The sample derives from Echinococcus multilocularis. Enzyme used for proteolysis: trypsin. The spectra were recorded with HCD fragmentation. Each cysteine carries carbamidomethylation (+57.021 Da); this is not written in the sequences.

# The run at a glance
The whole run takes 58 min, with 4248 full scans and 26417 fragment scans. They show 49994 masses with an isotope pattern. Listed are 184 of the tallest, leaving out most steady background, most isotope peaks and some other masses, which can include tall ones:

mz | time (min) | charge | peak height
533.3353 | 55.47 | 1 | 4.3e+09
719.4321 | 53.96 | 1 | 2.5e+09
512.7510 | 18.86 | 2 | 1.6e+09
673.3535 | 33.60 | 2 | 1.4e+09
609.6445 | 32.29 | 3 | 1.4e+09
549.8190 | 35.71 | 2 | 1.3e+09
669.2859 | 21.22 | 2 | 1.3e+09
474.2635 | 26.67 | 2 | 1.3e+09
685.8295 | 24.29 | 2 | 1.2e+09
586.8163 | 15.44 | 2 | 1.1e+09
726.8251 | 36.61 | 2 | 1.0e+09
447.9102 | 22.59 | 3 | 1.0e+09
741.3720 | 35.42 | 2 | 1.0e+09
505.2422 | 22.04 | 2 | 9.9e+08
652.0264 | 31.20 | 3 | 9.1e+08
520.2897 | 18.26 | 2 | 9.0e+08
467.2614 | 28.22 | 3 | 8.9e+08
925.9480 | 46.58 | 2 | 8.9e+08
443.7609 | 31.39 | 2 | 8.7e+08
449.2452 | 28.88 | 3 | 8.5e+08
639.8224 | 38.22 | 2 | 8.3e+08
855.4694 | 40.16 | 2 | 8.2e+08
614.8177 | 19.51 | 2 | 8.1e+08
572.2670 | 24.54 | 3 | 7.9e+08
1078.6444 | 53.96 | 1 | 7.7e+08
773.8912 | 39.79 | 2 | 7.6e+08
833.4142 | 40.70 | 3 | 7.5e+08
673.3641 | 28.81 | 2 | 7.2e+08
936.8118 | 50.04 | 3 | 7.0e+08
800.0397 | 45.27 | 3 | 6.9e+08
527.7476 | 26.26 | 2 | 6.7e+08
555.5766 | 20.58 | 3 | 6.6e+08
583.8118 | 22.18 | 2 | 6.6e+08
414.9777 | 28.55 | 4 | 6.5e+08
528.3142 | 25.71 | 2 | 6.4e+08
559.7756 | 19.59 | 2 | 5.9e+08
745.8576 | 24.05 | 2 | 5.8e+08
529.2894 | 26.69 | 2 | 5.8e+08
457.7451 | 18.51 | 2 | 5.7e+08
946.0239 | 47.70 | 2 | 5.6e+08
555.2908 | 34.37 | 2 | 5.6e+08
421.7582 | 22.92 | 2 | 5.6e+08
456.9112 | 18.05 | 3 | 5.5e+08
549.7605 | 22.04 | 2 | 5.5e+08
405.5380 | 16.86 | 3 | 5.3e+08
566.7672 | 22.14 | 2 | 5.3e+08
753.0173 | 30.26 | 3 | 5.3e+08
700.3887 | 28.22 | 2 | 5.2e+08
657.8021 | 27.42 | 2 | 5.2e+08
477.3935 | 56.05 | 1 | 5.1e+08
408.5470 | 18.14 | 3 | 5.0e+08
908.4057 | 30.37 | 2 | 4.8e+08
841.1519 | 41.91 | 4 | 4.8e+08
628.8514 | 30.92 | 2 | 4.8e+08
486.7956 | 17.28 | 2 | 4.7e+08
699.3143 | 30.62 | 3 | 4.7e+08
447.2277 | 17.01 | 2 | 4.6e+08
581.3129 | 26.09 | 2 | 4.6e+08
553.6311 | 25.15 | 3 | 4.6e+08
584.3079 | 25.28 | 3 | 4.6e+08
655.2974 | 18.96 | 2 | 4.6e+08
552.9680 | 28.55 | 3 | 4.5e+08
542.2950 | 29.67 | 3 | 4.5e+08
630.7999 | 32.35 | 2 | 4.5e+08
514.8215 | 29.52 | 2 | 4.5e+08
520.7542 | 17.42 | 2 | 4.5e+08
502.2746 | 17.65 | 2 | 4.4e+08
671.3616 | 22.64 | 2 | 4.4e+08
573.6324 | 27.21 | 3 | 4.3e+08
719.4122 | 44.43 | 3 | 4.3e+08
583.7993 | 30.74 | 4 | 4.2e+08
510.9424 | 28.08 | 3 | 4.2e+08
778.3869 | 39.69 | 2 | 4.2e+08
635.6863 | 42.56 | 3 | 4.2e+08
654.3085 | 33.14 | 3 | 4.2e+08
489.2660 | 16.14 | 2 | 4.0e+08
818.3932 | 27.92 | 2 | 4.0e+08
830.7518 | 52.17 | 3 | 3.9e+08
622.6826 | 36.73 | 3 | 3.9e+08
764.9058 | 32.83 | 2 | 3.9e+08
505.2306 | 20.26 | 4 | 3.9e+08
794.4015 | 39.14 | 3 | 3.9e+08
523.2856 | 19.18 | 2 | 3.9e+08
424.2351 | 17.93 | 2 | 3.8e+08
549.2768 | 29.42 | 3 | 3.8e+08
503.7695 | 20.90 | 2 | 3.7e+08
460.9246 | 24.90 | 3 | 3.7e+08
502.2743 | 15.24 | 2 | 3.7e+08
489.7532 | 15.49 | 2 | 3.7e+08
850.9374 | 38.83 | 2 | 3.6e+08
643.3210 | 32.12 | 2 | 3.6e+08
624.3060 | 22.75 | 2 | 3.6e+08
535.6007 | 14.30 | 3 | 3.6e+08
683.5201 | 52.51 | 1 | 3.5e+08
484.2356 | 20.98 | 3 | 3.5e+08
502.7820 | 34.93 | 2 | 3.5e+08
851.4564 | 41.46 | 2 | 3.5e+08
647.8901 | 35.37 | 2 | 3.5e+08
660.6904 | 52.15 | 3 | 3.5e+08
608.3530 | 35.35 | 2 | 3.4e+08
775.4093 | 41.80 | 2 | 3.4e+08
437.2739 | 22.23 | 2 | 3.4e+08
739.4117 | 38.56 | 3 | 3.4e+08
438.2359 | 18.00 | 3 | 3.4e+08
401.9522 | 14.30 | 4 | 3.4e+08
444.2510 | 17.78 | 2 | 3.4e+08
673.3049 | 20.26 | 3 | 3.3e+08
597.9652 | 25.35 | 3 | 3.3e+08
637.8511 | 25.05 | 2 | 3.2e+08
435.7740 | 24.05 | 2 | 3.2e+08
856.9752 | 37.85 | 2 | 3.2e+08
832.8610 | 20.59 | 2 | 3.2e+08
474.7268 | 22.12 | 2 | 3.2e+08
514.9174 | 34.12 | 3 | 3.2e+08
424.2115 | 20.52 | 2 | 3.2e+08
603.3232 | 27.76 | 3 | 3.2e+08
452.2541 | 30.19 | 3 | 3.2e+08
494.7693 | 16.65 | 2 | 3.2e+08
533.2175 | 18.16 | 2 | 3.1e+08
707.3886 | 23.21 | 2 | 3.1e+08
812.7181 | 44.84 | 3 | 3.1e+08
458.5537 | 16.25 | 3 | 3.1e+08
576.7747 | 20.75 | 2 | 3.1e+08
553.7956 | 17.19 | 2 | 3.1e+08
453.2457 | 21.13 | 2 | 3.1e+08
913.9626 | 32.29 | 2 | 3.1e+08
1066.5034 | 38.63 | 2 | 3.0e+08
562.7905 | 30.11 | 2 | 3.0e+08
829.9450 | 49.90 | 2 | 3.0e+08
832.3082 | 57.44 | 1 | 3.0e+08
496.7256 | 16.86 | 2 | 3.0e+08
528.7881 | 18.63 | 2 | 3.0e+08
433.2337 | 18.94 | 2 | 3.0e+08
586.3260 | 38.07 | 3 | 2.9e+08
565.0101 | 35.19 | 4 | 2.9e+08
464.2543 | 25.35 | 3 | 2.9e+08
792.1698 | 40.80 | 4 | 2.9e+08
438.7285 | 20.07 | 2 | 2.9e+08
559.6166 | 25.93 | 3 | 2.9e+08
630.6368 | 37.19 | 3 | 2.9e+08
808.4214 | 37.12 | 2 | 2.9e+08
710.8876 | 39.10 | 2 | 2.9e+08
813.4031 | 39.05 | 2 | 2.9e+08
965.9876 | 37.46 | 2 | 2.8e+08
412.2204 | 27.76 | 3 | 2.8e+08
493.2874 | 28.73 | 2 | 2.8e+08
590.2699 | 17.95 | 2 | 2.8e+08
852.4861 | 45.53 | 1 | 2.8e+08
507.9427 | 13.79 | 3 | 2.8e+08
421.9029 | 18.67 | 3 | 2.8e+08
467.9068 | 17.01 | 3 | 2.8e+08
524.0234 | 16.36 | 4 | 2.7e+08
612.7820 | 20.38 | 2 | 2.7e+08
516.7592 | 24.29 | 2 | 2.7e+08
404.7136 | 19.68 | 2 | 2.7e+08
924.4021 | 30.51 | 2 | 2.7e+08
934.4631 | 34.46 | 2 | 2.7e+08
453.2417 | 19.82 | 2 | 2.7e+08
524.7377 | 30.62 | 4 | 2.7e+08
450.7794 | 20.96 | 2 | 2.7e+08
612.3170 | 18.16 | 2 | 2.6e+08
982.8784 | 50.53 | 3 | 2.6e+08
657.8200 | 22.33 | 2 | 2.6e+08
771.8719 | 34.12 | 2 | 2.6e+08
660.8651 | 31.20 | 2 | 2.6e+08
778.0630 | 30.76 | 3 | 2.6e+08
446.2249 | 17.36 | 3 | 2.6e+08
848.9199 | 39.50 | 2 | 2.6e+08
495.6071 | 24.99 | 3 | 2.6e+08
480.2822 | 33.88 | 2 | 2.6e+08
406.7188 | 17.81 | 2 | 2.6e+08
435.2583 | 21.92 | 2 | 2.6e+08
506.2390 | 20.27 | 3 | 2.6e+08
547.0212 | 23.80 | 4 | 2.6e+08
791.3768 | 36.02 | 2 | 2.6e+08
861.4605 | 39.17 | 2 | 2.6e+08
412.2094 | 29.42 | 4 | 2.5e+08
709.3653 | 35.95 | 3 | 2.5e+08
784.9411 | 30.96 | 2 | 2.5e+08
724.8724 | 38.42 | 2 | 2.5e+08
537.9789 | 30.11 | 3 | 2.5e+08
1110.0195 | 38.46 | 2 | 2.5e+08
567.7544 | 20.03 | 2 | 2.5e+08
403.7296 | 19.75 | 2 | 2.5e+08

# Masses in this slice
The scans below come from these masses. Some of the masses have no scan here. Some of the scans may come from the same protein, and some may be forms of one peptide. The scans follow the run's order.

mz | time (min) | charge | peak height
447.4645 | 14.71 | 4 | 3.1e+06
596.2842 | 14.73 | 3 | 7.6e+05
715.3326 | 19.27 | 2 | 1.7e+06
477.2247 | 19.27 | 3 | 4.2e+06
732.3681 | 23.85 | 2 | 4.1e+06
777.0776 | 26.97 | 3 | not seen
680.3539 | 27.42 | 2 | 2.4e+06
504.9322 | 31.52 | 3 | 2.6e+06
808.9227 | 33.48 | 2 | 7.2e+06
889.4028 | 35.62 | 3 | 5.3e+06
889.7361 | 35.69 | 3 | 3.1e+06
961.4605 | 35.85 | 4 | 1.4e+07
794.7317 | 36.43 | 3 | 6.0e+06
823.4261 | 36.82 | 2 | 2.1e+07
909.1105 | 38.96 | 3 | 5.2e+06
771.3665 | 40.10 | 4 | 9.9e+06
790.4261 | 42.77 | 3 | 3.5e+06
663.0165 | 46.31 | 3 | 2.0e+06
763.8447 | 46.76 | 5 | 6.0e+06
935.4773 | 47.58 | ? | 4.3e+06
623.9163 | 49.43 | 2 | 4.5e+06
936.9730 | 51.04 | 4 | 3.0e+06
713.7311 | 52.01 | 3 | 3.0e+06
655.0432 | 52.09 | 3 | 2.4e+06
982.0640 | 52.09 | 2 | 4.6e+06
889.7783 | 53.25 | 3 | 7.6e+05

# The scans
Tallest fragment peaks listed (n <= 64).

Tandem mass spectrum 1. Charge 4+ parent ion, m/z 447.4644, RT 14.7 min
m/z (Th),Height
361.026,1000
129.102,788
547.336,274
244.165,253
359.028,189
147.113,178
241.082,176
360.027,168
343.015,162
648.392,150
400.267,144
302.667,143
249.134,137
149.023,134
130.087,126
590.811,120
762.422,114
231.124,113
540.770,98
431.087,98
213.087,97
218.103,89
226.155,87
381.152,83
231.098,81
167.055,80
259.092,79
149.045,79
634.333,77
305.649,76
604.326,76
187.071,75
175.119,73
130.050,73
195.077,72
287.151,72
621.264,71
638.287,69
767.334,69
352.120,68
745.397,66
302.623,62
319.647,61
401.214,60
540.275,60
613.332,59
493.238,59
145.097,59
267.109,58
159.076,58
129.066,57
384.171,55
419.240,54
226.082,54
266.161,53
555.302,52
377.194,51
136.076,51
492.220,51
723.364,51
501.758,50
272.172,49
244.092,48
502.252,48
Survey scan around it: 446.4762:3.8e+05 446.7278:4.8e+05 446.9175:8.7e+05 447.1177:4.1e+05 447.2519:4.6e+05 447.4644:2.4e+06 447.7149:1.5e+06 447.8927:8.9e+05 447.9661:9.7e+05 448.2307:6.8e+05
Rank 1: KHEGGEEEENTFRPK
Confidence: 99%
What each peak is: y1+ 147.113 | y2+ 244.165 | y3+ 400.267 | y4+ 547.336 | y5+ 648.392 | y6+ 762.422 | b2+ 266.161 | b6+ 638.287 | b6++ 319.647 | b7+ 767.334 | b7++ 384.171 | y1-H2O+ 129.102 | y1-NH3+ 130.087 | y2-H2O+ 226.155 | y6-NH3+ 745.397 | y8-H2O++ 501.758 | y8-NH3++ 502.252 | b2-NH3+ 249.134 | b3-H2O+ 377.194 | b4-NH3++ 218.103 | b5-NH3+ 492.220 | b6-NH3+ 621.264 | EGG-H2O internal 226.082 | EGG internal 244.092 | HEGG internal 381.152

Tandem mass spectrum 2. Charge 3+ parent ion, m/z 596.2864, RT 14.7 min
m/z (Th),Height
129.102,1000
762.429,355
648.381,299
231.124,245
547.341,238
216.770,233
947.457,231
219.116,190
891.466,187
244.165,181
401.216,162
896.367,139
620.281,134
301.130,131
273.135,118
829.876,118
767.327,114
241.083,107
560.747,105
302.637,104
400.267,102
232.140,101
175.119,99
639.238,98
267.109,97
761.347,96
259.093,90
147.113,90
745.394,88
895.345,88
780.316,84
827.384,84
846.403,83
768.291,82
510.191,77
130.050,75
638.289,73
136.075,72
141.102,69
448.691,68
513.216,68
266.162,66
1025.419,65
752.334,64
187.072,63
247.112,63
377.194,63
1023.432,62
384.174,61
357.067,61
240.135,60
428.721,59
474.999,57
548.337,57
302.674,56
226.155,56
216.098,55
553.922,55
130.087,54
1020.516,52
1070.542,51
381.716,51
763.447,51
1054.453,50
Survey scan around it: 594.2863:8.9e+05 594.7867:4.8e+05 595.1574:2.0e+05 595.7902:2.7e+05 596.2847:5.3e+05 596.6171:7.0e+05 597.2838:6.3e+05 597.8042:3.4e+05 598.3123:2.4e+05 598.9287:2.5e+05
The same neutral mass as scan 1, at another charge and at about the same time. Recurring here: that scan's b7+, b7++, y1+, y2+, y3+, y4+, y5+ and y6+.
Rank 1: KHEGGEEEENTFRPK
Confidence: 99%
What each peak is: y1+ 147.113 | y2+ 244.165 | y3+ 400.267 | y4+ 547.341 | y5+ 648.381 | y6+ 762.429 | y6++ 381.716 | y7+ 891.466 | y8+ 1020.516 | y13++ 761.347 | y14++ 829.876 | b2+ 266.162 | b6+ 638.289 | b7+ 767.327 | b7++ 384.174 | b8+ 896.367 | b8++ 448.691 | b9+ 1025.419 | b9++ 513.216 | y1-H2O+ 129.102 | y1-NH3+ 130.087 | y2-H2O+ 226.155 | y6-NH3+ 745.394 | y13-H2O++ 752.334 | b3-H2O+ 377.194 | b6-H2O+ 620.281

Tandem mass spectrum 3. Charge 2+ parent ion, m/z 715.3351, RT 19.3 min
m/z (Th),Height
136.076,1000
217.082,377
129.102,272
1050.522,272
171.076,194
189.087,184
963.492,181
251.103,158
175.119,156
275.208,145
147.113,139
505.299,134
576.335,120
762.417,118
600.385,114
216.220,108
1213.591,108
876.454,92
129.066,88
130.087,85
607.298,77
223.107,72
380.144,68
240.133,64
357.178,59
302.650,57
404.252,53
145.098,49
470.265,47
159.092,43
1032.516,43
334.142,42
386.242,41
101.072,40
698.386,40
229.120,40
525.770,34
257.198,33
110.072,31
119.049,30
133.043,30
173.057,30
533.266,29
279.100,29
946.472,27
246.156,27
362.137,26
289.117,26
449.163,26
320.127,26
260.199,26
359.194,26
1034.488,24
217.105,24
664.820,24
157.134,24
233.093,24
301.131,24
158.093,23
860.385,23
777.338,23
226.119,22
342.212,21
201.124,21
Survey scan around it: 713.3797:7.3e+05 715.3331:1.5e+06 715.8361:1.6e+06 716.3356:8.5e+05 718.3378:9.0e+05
Rank 1: TDYSSNWATEKK
Confidence: 99%
What each peak is: y1+ 147.113 | y2+ 275.208 | y3+ 404.252 | y4+ 505.299 | y5+ 576.335 | y6+ 762.417 | y7+ 876.454 | y8+ 963.492 | y9+ 1050.522 | y9++ 525.770 | y10+ 1213.591 | y10++ 607.298 | b2+ 217.082 | b3+ 380.144 | y1-H2O+ 129.102 | y1-NH3+ 130.087 | y2-H2O+ 257.198 | y3-H2O+ 386.242 | y8-NH3+ 946.472 | y9-H2O+ 1032.516 | b3-H2O+ 362.137 | b4-H2O+ 449.163 | a2+ 189.087 | YS-CO internal 223.107 | YS-H2O internal 233.093 | YS internal 251.103 | DY internal 279.100 | SSN internal 289.117 | NW internal 301.131 | TEK internal 359.194 | imm(Y) 136.076 | imm(W) 159.092

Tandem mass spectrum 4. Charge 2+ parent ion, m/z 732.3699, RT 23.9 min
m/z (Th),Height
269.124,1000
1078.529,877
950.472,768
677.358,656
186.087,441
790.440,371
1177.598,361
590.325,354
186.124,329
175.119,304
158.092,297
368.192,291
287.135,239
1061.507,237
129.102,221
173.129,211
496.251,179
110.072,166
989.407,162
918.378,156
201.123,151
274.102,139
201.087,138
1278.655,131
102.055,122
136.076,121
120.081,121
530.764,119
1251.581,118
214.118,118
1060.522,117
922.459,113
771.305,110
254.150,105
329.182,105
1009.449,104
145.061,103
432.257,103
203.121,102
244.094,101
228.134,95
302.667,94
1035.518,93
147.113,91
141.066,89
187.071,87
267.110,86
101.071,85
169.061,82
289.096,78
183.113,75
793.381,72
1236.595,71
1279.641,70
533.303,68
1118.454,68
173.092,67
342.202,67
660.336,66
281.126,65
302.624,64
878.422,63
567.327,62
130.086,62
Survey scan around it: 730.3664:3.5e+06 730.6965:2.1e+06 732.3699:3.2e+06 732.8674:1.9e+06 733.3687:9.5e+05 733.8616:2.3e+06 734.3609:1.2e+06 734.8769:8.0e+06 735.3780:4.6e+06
Rank 1: NATVQCLSGTGSLR
Confidence: 99%
What each peak is: y1+ 175.119 | y4+ 432.257 | y5+ 533.303 | y6+ 590.325 | y7+ 677.358 | y8+ 790.440 | y9+ 950.472 | y10+ 1078.529 | y11+ 1177.598 | y12+ 1278.655 | b2+ 186.087 | b3+ 287.135 | y7-NH3+ 660.336 | y10-H2O+ 1060.522 | y10-NH3+ 1061.507 | y10-H2O++ 530.764 | b2-NH3+ 169.061 | b3-H2O+ 269.124 | b4-H2O+ 368.192 | b5-H2O+ 496.251 | a2+ 158.092 | SG internal 145.061 | AT internal 173.092 | TV-CO internal 173.129 | TV-H2O internal 183.113 | TV internal 201.123 | VQ internal 228.134 | QC internal 289.096 | TVQ internal 329.182 | imm(Q) 101.071

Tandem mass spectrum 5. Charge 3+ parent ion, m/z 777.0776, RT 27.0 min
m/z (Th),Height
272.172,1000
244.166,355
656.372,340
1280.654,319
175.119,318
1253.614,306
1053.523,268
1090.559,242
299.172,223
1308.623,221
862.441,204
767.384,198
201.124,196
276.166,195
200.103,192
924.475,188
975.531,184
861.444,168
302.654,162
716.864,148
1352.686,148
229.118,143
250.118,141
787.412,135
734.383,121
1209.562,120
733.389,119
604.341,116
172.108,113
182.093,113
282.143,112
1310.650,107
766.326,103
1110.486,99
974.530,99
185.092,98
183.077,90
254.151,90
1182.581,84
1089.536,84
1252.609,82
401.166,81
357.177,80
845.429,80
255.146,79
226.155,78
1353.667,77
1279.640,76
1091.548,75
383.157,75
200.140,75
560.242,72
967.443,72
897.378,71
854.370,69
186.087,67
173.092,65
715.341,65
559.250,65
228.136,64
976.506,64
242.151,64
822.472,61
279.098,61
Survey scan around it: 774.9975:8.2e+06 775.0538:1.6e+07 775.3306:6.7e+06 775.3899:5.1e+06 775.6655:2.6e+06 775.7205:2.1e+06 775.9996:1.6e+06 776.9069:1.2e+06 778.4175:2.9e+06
Rank 1: VEGQLLEKPPGQPNGPPTVDTR
Confidence: 90%
What each peak is: y1+ 175.119 | y2+ 276.166 | y10+ 1053.523 | y14++ 716.864 | y16++ 845.429 | b2+ 229.118 | b17-NH3++ 861.444 | a2+ 201.124

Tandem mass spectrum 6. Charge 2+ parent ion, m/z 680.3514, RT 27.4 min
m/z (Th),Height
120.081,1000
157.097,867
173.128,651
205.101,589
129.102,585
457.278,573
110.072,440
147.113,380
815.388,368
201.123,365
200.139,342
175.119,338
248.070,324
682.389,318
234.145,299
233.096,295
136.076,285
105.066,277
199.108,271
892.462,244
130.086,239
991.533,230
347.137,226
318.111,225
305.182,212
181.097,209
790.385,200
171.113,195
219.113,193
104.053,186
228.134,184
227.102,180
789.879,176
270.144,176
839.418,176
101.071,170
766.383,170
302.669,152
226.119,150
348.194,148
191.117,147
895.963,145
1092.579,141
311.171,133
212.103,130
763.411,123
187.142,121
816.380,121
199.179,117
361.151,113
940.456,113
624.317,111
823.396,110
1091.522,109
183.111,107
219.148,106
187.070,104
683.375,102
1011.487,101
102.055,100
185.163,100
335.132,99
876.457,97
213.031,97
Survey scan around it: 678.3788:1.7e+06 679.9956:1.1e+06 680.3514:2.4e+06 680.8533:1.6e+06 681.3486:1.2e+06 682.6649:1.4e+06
Rank 1: SLFAEEPQPNVK via the M+1 peak
Confidence: 99%
What each peak is: y1+ 147.113 | y4+ 457.278 | y6+ 682.389 | b2+ 201.123 | b3+ 348.194 | y1-H2O+ 129.102 | y1-NH3+ 130.086 | b2-H2O+ 183.111 | a2+ 173.128 | PNV internal 311.171 | imm(Q) 101.071 | imm(E) 102.055 | imm(F) 120.081

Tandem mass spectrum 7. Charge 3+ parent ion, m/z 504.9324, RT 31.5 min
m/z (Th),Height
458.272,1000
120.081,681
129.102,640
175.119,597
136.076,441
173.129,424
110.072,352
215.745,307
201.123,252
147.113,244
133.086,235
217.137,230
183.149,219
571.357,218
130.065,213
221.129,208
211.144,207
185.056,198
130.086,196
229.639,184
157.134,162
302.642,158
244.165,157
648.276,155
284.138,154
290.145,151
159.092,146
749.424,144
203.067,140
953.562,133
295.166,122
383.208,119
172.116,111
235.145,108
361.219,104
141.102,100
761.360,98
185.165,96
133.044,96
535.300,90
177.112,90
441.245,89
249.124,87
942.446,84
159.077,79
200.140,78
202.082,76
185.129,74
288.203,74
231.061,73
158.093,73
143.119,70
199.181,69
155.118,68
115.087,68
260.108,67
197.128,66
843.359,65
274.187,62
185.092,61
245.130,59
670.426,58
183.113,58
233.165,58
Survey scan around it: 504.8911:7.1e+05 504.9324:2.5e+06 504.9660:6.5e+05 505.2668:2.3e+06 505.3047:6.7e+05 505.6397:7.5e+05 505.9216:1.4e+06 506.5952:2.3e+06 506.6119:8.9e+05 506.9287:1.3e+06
Rank 1: DDNSKPWVLPSVR
Confidence: 99%
What each peak is: y1+ 175.119 | y2+ 274.187 | y3+ 361.219 | y4+ 458.272 | y4++ 229.639 | y5+ 571.357 | y6+ 670.426 | y8+ 953.562 | b2+ 231.061 | b7+ 843.359 | y1-NH3+ 158.093 | y4-NH3+ 441.245 | y4-NH3++ 221.129 | a2+ 203.067 | PWV internal 383.208 | imm(W) 159.092

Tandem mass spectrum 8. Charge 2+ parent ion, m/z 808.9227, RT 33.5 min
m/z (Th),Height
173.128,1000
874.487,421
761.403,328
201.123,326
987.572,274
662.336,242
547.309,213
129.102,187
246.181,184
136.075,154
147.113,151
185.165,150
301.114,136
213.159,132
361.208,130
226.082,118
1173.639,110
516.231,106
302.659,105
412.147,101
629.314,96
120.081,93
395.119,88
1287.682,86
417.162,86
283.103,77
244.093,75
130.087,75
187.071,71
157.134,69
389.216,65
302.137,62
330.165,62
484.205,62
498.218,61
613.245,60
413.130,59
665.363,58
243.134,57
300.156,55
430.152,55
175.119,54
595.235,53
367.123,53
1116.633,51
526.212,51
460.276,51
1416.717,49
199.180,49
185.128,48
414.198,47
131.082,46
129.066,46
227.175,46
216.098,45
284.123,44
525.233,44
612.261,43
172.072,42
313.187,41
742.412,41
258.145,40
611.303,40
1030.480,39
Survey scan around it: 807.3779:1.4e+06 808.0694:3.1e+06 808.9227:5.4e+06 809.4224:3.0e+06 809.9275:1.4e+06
Rank 1: SIENGEIIVDSVDVK
Confidence: 99%
What each peak is: y1+ 147.113 | y2+ 246.181 | y3+ 361.208 | y4+ 460.276 | y5+ 547.309 | y6+ 662.336 | y7+ 761.403 | y8+ 874.487 | y9+ 987.572 | y11+ 1173.639 | y12+ 1287.682 | y13+ 1416.717 | b2+ 201.123 | b3+ 330.165 | y1-H2O+ 129.102 | y1-NH3+ 130.087 | b5-NH3+ 484.205 | b6-H2O+ 612.261 | b6-NH3+ 613.245 | a2+ 173.128 | NG internal 172.072 | IV-CO internal 185.165 | GE internal 187.071 | II-CO internal 199.180 | IV internal 213.159 | EN-CO internal 216.098 | EN-H2O internal 226.082 | II internal 227.175 | IE internal 243.134 | EN internal 244.093 | ENG-H2O internal 283.103 | VDS-H2O internal 284.123 | GEI internal 300.156 | ENG internal 301.114 | VDS internal 302.137 | IENG internal 414.198 | DSVD internal 417.162

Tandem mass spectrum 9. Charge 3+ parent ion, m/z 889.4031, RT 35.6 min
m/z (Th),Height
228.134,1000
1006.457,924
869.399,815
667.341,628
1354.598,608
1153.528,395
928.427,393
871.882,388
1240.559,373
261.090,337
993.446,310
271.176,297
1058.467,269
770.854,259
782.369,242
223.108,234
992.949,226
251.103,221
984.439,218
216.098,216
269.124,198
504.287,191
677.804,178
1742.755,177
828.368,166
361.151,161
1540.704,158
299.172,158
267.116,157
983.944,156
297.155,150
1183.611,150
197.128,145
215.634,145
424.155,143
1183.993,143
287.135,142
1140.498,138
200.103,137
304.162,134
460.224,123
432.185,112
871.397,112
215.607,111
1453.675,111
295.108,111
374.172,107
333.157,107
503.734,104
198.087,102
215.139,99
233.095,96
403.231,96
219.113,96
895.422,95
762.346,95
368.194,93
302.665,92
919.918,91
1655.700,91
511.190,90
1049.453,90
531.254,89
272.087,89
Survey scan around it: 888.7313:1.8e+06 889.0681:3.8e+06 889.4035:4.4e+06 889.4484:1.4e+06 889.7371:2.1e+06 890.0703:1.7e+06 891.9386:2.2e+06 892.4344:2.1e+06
Rank 1: VAGASYMELSDSVNSFHSDYTVER via the M+2 peak
Confidence: 99%
What each peak is: y2+ 304.162 | y3+ 403.231 | y5+ 667.341 | y6+ 782.369 | y7+ 869.399 | y8+ 1006.457 | y8++ 503.734 | y9+ 1153.528 | y10+ 1240.559 | y11+ 1354.598 | y11++ 677.804 | y12+ 1453.675 | y13+ 1540.704 | y13++ 770.854 | y14++ 828.368 | y15+ 1742.755 | y15++ 871.882 | y16++ 928.427 | y17++ 992.949 | y18++ 1058.467 | b3+ 228.134 | b4+ 299.172 | y2-NH3+ 287.135 | y13-NH3++ 762.346 | y16-NH3++ 919.918 | y17-H2O++ 983.944 | y17-NH3++ 984.439 | y18-H2O++ 1049.453 | b5-H2O+ 368.194 | b6-H2O+ 531.254 | a4+ 271.176 | GAS-H2O internal 198.087 | AGA internal 200.103 | GAS internal 216.098 | SY-CO internal 223.108 | ME-CO internal 233.095 | SY internal 251.103 | ME internal 261.090 | YM-CO internal 267.116 | YM internal 295.108 | MEL internal 374.172 | YME internal 424.155 | y17++ 13C 993.446

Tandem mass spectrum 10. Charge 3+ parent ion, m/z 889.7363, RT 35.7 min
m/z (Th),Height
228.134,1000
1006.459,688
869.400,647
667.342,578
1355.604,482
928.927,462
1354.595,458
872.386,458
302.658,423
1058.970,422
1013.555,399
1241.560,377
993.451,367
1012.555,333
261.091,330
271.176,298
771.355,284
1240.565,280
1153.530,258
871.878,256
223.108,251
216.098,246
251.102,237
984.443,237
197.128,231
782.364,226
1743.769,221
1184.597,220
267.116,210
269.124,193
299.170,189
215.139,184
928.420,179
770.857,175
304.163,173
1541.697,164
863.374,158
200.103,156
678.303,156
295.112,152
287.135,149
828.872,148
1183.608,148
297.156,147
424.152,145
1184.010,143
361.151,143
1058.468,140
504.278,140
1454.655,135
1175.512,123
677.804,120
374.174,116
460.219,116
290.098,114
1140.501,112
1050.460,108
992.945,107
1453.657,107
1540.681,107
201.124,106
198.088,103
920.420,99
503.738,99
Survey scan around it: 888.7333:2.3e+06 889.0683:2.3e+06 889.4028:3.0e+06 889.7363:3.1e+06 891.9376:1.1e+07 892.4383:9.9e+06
Rank 1: VAGASYMELSDSVNSFHSDYTVER via the M+3 peak
Confidence: 60%
Could also be: VAGASYMELSDSVN[+0.9840]SFHSDYTVER via the M+2 peak, probability 40%
Either deamidation, or the instrument picked a heavier isotope.
What each peak is (best match): y2+ 304.163 | y4+ 504.278 | y5+ 667.342 | y6+ 782.364 | y7+ 869.400 | y8+ 1006.459 | y8++ 503.738 | y9+ 1153.530 | y10+ 1240.565 | y11+ 1354.595 | y11++ 677.804 | y12+ 1453.657 | y13+ 1540.681 | y13++ 770.857 | y15++ 871.878 | y16++ 928.420 | y17++ 992.945 | y18++ 1058.468 | b3+ 228.134 | b4+ 299.170 | y2-NH3+ 287.135 | y15-NH3++ 863.374 | y17-NH3++ 984.443 | a4+ 271.176 | GAS-H2O internal 198.088 | AGA internal 200.103 | LS internal 201.124 | GAS internal 216.098 | SY-CO internal 223.108 | SY internal 251.102 | ME internal 261.091 | YM-CO internal 267.116 | SDS internal 290.098 | YM internal 295.112 | MEL internal 374.174 | YME internal 424.152 | y11++ 13C 678.303 | y13++ 13C 771.355 | y15++ 13C 872.386 | y16++ 13C 928.927 | y17++ 13C 993.451 | y18++ 13C 1058.970 | y10+ 13C 1241.560 | y11+ 13C 1355.604 | y12+ 13C 1454.655 | y13+ 13C 1541.697

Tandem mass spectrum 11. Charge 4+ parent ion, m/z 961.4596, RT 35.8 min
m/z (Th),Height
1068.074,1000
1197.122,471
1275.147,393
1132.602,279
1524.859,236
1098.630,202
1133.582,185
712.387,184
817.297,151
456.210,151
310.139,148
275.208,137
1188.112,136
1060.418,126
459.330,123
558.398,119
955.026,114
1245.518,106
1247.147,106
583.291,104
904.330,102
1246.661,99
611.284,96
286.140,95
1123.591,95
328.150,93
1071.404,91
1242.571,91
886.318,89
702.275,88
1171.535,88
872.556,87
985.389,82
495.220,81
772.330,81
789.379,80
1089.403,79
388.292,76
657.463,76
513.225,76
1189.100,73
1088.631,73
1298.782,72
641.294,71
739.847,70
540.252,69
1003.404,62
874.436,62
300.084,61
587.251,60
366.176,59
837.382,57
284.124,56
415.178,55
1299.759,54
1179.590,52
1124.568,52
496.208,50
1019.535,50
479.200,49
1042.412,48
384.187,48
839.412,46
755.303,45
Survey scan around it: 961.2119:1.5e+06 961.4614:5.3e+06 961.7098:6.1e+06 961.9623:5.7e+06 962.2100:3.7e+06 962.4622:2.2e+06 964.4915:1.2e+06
Rank 1: not identified

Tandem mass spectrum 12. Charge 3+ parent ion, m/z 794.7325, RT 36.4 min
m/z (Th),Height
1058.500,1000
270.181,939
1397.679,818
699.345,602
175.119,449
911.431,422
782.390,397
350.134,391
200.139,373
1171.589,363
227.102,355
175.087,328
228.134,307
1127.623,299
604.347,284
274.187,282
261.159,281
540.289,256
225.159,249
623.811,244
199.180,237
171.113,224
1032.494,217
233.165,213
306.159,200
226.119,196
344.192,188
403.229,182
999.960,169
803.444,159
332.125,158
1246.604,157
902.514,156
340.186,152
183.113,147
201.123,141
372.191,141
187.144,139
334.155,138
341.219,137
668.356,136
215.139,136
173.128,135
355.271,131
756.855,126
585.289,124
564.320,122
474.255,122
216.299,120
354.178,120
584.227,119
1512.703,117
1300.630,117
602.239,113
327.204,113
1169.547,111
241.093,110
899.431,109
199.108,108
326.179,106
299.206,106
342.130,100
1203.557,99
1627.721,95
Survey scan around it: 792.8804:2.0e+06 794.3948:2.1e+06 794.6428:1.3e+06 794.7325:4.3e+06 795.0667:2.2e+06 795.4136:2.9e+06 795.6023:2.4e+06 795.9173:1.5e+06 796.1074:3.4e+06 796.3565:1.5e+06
Rank 1: VGIIGGSGLDDPEIFENQHEVR via the M+1 peak
Confidence: 99%
What each peak is: y1+ 175.119 | y2+ 274.187 | y3+ 403.229 | y4+ 540.289 | y6+ 782.390 | y7+ 911.431 | y8+ 1058.500 | y9+ 1171.589 | y10+ 1300.630 | y11+ 1397.679 | y11++ 699.345 | y12+ 1512.703 | y12++ 756.855 | y13+ 1627.721 | y15++ 899.431 | y18++ 999.960 | b3+ 270.181 | GI internal 171.113 | PE-CO internal 199.108 | PE internal 227.102 | IGG internal 228.134 | IF-CO internal 233.165 | IF internal 261.159 | PEI internal 340.186 | GIIG internal 341.219 | DPE internal 342.130

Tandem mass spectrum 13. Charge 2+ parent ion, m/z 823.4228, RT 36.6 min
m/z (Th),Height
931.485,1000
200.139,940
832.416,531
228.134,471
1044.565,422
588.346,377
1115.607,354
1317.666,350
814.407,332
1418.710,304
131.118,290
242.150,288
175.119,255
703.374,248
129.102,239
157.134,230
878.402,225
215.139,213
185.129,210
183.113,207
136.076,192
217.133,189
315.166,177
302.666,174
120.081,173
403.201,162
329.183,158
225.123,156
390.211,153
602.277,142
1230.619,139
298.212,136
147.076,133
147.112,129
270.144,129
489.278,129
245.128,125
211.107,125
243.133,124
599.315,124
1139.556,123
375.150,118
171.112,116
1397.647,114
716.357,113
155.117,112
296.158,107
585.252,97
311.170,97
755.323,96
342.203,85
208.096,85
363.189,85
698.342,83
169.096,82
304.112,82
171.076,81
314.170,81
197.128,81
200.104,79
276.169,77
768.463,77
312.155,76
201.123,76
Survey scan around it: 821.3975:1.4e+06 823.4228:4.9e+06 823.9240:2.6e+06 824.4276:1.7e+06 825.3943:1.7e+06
Rank 1: NLTSDAIVEDVVNTR
Confidence: 99%
What each peak is: y1+ 175.119 | y2+ 276.169 | y3+ 390.211 | y4+ 489.278 | y5+ 588.346 | y6+ 703.374 | y7+ 832.416 | y8+ 931.485 | y9+ 1044.565 | y10+ 1115.607 | y12+ 1317.666 | y13+ 1418.710 | b2+ 228.134 | b3+ 329.183 | b6+ 602.277 | b2-NH3+ 211.107 | b3-H2O+ 311.170 | b3-NH3+ 312.155 | b6-NH3+ 585.252 | b7-NH3+ 698.342 | b11-H2O+ 1139.556 | a2+ 200.139 | AI-CO internal 157.134 | AI internal 185.129 | LT-H2O internal 197.128 | LT internal 215.139 | TSD internal 304.112 | DVV internal 314.170 | VNT internal 315.166 | IVE internal 342.203 | TSDA internal 375.150

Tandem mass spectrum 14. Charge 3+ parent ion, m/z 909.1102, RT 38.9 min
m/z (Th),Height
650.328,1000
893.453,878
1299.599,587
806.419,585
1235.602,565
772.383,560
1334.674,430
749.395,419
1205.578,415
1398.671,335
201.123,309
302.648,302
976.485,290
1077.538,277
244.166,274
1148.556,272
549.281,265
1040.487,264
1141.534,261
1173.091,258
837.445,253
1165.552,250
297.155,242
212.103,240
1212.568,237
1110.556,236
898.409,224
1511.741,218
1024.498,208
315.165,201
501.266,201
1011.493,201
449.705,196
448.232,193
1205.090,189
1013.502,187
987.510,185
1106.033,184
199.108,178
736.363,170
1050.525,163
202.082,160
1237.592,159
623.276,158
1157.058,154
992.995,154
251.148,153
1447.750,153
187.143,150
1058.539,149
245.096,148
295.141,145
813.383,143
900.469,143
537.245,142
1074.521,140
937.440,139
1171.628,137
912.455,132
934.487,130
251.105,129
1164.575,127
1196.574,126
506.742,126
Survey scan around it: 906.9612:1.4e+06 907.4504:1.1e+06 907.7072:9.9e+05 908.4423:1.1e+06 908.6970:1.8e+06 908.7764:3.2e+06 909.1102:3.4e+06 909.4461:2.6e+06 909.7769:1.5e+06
Rank 1: unidentified
Several fragments fit a peptide of similar m/z: LSNPTYGDLNHLVSATM[+15.9949]SGVTTCLR [z=3] - b2+ 201.123 | b3+ 315.165 | y3+ 448.232 | y4+ 549.281 | y5+ 650.328 | y6+ 749.395 | y7+ 806.419 | y8+ 893.453 | y9+ 1040.487 | y10+ 1141.534 | b11+ 1212.568 | y12+ 1299.599 | y13+ 1398.671 | b14+ 1511.741

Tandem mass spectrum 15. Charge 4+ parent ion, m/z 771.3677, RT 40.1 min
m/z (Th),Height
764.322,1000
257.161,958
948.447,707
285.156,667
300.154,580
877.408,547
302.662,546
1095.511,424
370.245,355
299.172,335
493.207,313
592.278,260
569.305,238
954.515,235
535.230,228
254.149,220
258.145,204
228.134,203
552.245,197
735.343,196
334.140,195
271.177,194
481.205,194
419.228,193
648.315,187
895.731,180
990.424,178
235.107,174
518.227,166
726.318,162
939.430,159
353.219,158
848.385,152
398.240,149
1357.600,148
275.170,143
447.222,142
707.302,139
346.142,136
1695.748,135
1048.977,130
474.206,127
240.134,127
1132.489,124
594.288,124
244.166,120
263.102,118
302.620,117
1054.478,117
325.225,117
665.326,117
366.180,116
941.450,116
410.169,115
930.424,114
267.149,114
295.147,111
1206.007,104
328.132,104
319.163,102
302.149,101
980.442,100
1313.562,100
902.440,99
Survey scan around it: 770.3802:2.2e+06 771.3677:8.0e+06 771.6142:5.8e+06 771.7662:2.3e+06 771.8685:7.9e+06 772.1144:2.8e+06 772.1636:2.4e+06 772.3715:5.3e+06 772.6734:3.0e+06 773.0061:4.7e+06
Rank 1: GGAVLPGFTDAHTYPVWGGDREDDFFQK
Confidence: 90%
What each peak is: y2+ 275.170 | y4+ 569.305 | y11+ 1313.562 | y14+ 1695.748 | y14++ 848.385 | y16++ 980.442 | y17++ 1048.977 | y23+++ 895.731 | b4+ 285.156 | b5+ 398.240 | y2-H2O+ 257.161 | y2-NH3+ 258.145 | b4-H2O+ 267.149 | a5+ 370.245

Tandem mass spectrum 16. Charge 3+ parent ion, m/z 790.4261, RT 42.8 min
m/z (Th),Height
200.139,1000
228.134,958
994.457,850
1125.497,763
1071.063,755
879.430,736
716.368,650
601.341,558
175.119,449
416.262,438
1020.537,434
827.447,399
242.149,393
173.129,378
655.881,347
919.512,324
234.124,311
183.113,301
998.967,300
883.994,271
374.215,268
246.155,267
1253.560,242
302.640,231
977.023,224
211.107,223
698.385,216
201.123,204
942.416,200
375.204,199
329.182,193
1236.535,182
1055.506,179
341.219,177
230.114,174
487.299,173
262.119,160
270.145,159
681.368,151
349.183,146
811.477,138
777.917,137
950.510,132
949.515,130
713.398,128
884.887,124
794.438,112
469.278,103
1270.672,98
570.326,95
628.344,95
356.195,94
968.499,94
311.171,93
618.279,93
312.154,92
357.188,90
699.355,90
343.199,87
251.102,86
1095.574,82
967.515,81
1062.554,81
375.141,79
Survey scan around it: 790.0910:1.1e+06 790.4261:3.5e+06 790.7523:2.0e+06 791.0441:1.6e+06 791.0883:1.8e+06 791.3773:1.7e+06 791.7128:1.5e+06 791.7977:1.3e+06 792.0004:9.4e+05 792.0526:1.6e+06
Rank 1: NLTSDAIVEDVVNTRLPDLQR via the M+1 peak
Confidence: 90%
What each peak is: y1+ 175.119 | y3+ 416.262 | y5+ 628.344 | y11++ 655.881 | y12++ 713.398 | y13++ 777.917 | y14++ 827.447 | y15++ 883.994 | y16++ 919.512 | y17++ 977.023 | y18++ 1020.537 | y19++ 1071.063 | b2+ 228.134 | b3+ 329.182 | y19-NH3++ 1062.554 | b2-NH3+ 211.107 | b3-H2O+ 311.171 | b3-NH3+ 312.154 | a2+ 200.139 | LQ internal 242.149

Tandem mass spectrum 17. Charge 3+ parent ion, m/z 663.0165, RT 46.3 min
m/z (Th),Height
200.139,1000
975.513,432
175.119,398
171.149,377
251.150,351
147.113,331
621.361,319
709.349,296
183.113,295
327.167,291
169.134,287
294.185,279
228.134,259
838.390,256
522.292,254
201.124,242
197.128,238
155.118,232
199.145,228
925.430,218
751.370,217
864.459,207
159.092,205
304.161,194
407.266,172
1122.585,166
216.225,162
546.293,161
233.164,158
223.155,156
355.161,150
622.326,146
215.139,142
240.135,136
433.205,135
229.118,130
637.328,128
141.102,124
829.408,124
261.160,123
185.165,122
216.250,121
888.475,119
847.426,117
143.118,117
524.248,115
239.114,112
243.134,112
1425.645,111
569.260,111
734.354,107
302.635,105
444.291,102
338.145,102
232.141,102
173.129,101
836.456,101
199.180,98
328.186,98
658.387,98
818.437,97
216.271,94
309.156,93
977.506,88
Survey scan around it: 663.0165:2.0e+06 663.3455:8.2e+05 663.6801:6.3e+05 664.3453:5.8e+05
Rank 1: FVADPKLYGMLETDFLK
Confidence: 40%
Could also be: something unlisted, probability 60%
What each peak is: y1+ 147.113 | y3+ 407.266 | y4+ 522.292 | b4+ 433.205

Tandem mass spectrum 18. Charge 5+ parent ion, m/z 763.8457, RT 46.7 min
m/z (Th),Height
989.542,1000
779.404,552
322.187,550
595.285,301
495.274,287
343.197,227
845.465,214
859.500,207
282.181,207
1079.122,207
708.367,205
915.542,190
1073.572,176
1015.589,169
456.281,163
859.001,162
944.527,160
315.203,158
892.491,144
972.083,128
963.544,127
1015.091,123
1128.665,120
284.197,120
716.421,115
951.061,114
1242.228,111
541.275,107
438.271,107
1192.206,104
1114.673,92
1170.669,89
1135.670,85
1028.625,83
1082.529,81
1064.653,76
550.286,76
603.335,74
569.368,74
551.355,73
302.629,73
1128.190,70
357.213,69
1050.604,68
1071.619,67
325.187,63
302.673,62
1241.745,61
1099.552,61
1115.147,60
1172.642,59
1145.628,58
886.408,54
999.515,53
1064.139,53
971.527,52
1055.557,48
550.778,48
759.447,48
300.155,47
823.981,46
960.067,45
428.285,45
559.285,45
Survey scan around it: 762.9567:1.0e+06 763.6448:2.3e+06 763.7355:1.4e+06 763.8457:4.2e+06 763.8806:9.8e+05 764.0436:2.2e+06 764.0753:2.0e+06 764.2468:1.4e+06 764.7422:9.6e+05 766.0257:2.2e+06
Rank 1: TAAVLLPTTTLLLHHRPPPAIAIAQAGVPIALGTDFR via the M+2 peak
Confidence: 90%
What each peak is: y2+ 322.187 | y5+ 595.285 | y6+ 708.367 | y7+ 779.404 | y8+ 892.491 | y9+ 989.542 | y9++ 495.274 | y11+ 1145.628 | b4+ 343.197 | b5+ 456.281 | b6+ 569.368 | b19++ 1015.589 | y9-H2O+ 971.527 | b4-H2O+ 325.187 | b5-H2O+ 438.271 | b6-H2O+ 551.355 | a4+ 315.203 | a5+ 428.285 | PAI internal 282.181 | AVL internal 284.197 | PTT internal 300.155

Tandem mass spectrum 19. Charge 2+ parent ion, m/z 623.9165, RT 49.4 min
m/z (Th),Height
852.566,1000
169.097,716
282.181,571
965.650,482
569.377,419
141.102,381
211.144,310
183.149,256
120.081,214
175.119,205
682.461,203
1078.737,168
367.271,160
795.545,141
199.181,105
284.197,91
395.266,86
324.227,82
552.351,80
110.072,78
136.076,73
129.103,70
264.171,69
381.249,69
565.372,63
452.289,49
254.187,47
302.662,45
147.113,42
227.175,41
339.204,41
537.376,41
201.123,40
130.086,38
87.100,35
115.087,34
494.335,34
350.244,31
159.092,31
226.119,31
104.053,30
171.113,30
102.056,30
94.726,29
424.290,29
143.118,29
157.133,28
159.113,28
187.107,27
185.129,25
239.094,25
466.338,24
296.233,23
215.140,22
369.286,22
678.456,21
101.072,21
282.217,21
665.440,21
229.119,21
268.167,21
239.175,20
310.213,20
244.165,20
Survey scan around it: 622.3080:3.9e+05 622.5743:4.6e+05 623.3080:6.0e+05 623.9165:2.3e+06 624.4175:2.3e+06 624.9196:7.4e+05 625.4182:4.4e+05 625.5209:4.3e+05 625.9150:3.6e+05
Rank 1: APLIGLLPALLR
Confidence: 99%
What each peak is: y1+ 175.119 | y5+ 569.377 | y6+ 682.461 | y7+ 795.545 | y8+ 852.566 | y9+ 965.650 | y10+ 1078.737 | b2+ 169.097 | b3+ 282.181 | b4+ 395.266 | b5+ 452.289 | b6+ 565.372 | b7+ 678.456 | y5-NH3+ 552.351 | y6-NH3+ 665.440 | b3-H2O+ 264.171 | a2+ 141.102 | a3+ 254.187 | a4+ 367.271 | a5+ 424.290 | a6+ 537.376 | IG-CO internal 143.118 | AL-CO internal 157.133 | IG internal 171.113 | PL-CO internal 183.149 | AL internal 185.129 | LI-CO internal 199.181 | PL internal 211.144 | LI internal 227.175 | LIG internal 284.197 | PLI internal 324.227 | PLIG internal 381.249 | PLIGL internal 494.335

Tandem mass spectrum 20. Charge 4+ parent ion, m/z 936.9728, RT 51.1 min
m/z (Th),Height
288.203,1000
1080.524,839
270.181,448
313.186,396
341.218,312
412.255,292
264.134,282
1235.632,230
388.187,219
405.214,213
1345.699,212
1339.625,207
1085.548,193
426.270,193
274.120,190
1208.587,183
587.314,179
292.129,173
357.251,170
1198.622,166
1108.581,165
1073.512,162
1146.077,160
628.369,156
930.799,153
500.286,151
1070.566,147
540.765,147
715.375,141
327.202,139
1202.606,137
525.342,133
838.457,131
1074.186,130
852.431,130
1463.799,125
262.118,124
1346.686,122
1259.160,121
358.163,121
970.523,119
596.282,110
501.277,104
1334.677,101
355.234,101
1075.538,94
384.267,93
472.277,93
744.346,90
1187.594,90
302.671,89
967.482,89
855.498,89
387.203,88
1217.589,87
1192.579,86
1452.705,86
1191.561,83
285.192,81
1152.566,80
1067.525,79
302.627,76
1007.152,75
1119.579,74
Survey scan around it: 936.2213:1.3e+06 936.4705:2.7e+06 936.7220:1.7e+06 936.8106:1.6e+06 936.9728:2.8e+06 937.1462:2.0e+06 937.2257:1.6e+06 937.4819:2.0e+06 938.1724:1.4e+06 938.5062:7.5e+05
Rank 1: AVVAALAQNDDSLTHAVIDAVN[+0.9840]TLMQPMHQSPDLR via the M+2 peak
Confidence: 40%
Could also be: AVVAALAQN[+0.9840]DDSLTHAVIDAVNTLMQPMHQSPDLR via the M+2 peak, probability 25%; AVVAALAQNDDSLTHAVIDAVNTLMQPMHQSPDLR via the M+3 peak, probability 20%; AVVAALAQ[+0.9840]NDDSLTHAVIDAVNTLMQPMHQSPDLR via the M+2 peak, probability 5%
Either deamidation, or the instrument picked a heavier isotope.
What each peak is (best match): y2+ 288.203 | y4+ 500.286 | y5+ 587.314 | y6+ 715.375 | y7+ 852.431 | y9+ 1080.524 | y9++ 540.765 | y10+ 1208.587 | y11+ 1339.625 | y12+ 1452.705 | y21++ 1187.594 | y25+++ 930.799 | y27+++ 1007.152 | y29+++ 1073.512 | b3+ 270.181 | b4+ 341.218 | b5+ 412.255 | b6+ 525.342 | b23++ 1146.077 | b24++ 1202.606 | b33+++ 1152.566 | y10-NH3+ 1191.561 | y10-NH3++ 596.282 | LAQ internal 313.186 | AALA internal 327.202 | VAAL internal 355.234

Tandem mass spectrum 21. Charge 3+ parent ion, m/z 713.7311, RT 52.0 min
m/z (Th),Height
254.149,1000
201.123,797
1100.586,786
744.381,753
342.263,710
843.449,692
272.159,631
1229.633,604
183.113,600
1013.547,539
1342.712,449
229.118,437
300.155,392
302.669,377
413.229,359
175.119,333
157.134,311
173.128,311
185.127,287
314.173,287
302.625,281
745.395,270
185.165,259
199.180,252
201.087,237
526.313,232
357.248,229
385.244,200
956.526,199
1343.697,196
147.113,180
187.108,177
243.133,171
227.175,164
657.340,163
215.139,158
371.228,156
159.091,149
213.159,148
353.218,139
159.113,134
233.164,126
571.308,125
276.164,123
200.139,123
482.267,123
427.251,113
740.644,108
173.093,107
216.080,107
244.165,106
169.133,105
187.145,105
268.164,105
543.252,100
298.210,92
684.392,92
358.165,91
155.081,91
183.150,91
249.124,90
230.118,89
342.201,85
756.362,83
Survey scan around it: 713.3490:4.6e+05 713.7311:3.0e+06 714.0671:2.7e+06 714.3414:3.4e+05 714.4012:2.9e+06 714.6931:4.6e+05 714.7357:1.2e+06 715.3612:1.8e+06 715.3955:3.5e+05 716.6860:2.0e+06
Rank 1: LSALVEAILESGIVSMLHTR
Confidence: 99%
What each peak is: y1+ 175.119 | y2+ 276.164 | y3+ 413.229 | y4+ 526.313 | y5+ 657.340 | y6+ 744.381 | y7+ 843.449 | y8+ 956.526 | y9+ 1013.547 | y10+ 1100.586 | y11+ 1229.633 | y12+ 1342.712 | b2+ 201.123 | b3+ 272.159 | b4+ 385.244 | b7+ 684.392 | b2-H2O+ 183.113 | b3-H2O+ 254.149 | a2+ 173.128 | a3+ 244.165 | a4+ 357.248 | AL-CO internal 157.134 | VS-CO internal 159.113 | EA-CO internal 173.093 | AL internal 185.127 | LV-CO internal 185.165 | VS internal 187.108 | IL-CO internal 199.180 | EA internal 201.087 | LV internal 213.159 | LE-CO internal 215.139 | IL internal 227.175 | VE internal 229.118 | LE internal 243.133 | AIL internal 298.210 | VEA internal 300.155 | EAI internal 314.173 | LVE internal 342.201 | SALV internal 371.228 | EAIL internal 427.251

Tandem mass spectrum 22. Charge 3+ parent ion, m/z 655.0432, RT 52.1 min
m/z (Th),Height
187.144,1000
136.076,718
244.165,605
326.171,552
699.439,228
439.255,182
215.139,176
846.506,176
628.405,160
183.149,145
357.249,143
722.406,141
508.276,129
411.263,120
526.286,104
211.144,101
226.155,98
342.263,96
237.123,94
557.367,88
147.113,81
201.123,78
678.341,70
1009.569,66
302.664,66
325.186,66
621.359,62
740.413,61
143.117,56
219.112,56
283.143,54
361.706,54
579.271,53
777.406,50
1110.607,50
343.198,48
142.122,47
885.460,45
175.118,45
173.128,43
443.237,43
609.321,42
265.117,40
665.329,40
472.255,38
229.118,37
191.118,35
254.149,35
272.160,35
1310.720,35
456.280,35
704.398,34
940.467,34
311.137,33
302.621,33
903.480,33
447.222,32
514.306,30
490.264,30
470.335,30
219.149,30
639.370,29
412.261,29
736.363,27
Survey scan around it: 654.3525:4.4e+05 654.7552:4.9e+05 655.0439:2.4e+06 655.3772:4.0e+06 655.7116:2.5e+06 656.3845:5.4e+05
Rank 1: TIPLDISITYFAASILPK
Confidence: 99%
What each peak is: y1+ 147.113 | y2+ 244.165 | y3+ 357.249 | y4+ 470.335 | y5+ 557.367 | y6+ 628.405 | y7+ 699.439 | y8+ 846.506 | y9+ 1009.569 | y10+ 1110.607 | y12+ 1310.720 | y17+++ 621.359 | b2+ 215.139 | b7+ 740.413 | y2-H2O+ 226.155 | b7-H2O+ 722.406 | a2+ 187.144 | IS-CO internal 173.128 | IP-CO internal 183.149 | FA-CO internal 191.118 | IS internal 201.123 | IP internal 211.144 | FA internal 219.112 | LD internal 229.118 | TY-CO internal 237.123 | ASI-H2O internal 254.149 | TY internal 265.117 | ASI internal 272.160 | YF-CO internal 283.143 | YF internal 311.137 | PLD internal 326.171 | AASI internal 343.198 | IPLD internal 439.255 | PLDIS internal 526.286 | PLDISI internal 639.370 | imm(Y) 136.076

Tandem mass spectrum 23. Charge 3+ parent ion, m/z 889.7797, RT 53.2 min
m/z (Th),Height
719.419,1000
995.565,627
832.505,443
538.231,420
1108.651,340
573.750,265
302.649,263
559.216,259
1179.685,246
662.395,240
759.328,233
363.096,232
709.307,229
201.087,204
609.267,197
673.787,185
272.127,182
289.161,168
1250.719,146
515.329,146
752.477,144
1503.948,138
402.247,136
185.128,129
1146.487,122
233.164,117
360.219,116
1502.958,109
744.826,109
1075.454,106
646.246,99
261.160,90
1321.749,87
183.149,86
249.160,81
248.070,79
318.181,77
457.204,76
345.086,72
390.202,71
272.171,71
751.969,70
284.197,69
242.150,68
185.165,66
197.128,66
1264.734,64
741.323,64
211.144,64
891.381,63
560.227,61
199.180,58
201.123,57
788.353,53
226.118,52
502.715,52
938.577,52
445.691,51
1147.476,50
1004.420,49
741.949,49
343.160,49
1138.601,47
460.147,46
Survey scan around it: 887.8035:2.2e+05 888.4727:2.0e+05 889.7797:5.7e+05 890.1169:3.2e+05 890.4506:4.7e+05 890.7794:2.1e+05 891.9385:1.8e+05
Rank 1: CSDPVSLMNAAAEAAALYLGFILNR
Confidence: 99%
What each peak is: y2+ 289.161 | y3+ 402.247 | y4+ 515.329 | y5+ 662.395 | y6+ 719.419 | y7+ 832.505 | y8+ 995.565 | y9+ 1108.651 | y10+ 1179.685 | y11+ 1250.719 | y12+ 1321.749 | b2+ 248.070 | b3+ 363.096 | b4+ 460.147 | b5+ 559.216 | b6+ 646.246 | b7+ 759.328 | b9+ 1004.420 | b10+ 1075.454 | b11+ 1146.487 | b3-H2O+ 345.086 | b7-H2O+ 741.323 | AL internal 185.128 | PV internal 197.128 | AE internal 201.087 | SL internal 201.123 | FI-CO internal 233.164 | FI internal 261.160 | LGF internal 318.181 | AAAE internal 343.160

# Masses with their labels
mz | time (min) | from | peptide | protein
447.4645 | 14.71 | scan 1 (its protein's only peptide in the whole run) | KHEGGEEEENTFRPK | Probable glycerol kinase (A0A087W0F3) (rests on one peptide)
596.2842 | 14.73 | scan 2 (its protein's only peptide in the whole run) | KHEGGEEEENTFRPK | Probable glycerol kinase (A0A087W0F3) (rests on one peptide)
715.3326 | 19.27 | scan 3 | TDYSSNWATEKK | Probable imidazolonepropionase (A0A068YKP8)
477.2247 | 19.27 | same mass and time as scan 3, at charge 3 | TDYSSNWATEKK | Probable imidazolonepropionase (A0A068YKP8)
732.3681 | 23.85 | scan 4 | NATVQCLSGTGSLR | Aspartate aminotransferase, mitochondrial (A0A068YN78)
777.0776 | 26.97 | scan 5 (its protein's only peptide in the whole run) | VEGQLLEKPPGQPNGPPTVDTR | SWI:SNF matrix associated (A0A068Y910) (rests on one peptide)
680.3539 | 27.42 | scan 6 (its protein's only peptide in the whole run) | SLFAEEPQPNVK via the M+1 peak | DnaJ subfamily C 3 (A0A068XZX1) (rests on one peptide)
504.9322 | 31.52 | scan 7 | DDNSKPWVLPSVR | Aspartate aminotransferase, mitochondrial (A0A068YN78)
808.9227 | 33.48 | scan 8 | SIENGEIIVDSVDVK | Probable imidazolonepropionase (A0A068YKP8)
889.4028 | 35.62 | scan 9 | VAGASYMELSDSVNSFHSDYTVER via the M+2 peak | Probable imidazolonepropionase (A0A068YKP8)
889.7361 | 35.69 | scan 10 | VAGASYMELSDSVNSFHSDYTVER via the M+3 peak (uncertain) | Probable imidazolonepropionase (A0A068YKP8)
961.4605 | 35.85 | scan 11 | unlabelled | -
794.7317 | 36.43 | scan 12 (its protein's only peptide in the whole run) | VGIIGGSGLDDPEIFENQHEVR via the M+1 peak | Purine nucleoside phosphorylase (A0A068Y2N0) (rests on one peptide)
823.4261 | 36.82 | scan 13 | NLTSDAIVEDVVNTR | Probable imidazolonepropionase (A0A068YKP8)
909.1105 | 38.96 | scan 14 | unlabelled | -
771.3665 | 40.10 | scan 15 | GGAVLPGFTDAHTYPVWGGDREDDFFQK | Probable imidazolonepropionase (A0A068YKP8)
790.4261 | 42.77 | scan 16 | NLTSDAIVEDVVNTRLPDLQR via the M+1 peak | Probable imidazolonepropionase (A0A068YKP8)
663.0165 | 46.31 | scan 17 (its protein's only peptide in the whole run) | FVADPKLYGMLETDFLK (only a guess) | Galactosylgalactosylxylosylprotein 3-beta-glucuronosyltransferase (A0A087W1Q4), if the peptide is right (rests on one peptide)
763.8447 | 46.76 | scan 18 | TAAVLLPTTTLLLHHRPPPAIAIAQAGVPIALGTDFR via the M+2 peak | Probable imidazolonepropionase (A0A068YKP8)
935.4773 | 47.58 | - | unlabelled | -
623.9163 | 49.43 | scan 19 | APLIGLLPALLR | Pumilio domain containing protein (A0A087VZQ4)
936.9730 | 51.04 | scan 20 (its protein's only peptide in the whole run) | AVVAALAQNDDSLTHAVIDAVN[+0.9840]TLMQPMHQSPDLR via the M+2 peak (uncertain) | DnaJ subfamily C 3 (A0A068XZX1) (rests on one peptide)
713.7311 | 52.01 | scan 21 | LSALVEAILESGIVSMLHTR | Pumilio domain containing protein (A0A087VZQ4)
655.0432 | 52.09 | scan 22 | TIPLDISITYFAASILPK | Probable imidazolonepropionase (A0A068YKP8)
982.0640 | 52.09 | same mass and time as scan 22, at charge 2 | TIPLDISITYFAASILPK | Probable imidazolonepropionase (A0A068YKP8)
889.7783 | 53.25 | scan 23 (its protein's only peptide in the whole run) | CSDPVSLMNAAAEAAALYLGFILNR | DnaJ subfamily C 3 (A0A068XZX1) (rests on one peptide)

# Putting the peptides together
- Scans 3, 8, 9, 10, 13, 15, 16, 18 and 22: 8 peptides of Probable imidazolonepropionase (EmuJ_001045500, A0A068YKP8). These scans cover residues 82-133, 165-176, 187-240 and 308-344 of its 441 residues.
- Scans 4 and 7: 2 peptides of Aspartate aminotransferase, mitochondrial (EmuJ_001134100, A0A068YN78). These scans cover residues 59-71 and 116-129 of its 421 residues.
- Scans 6, 20 and 23: 3 peptides of DnaJ subfamily C 3 (EmuJ_000345600, A0A068XZX1). These scans cover residues 113-124, 195-219 and 493-527 of its 2607 residues.
- Scans 19 and 21: 2 peptides of Pumilio domain containing protein (EmuJ_000166400, A0A087VZQ4). These scans cover residues 389-408 and 531-542 of its 836 residues.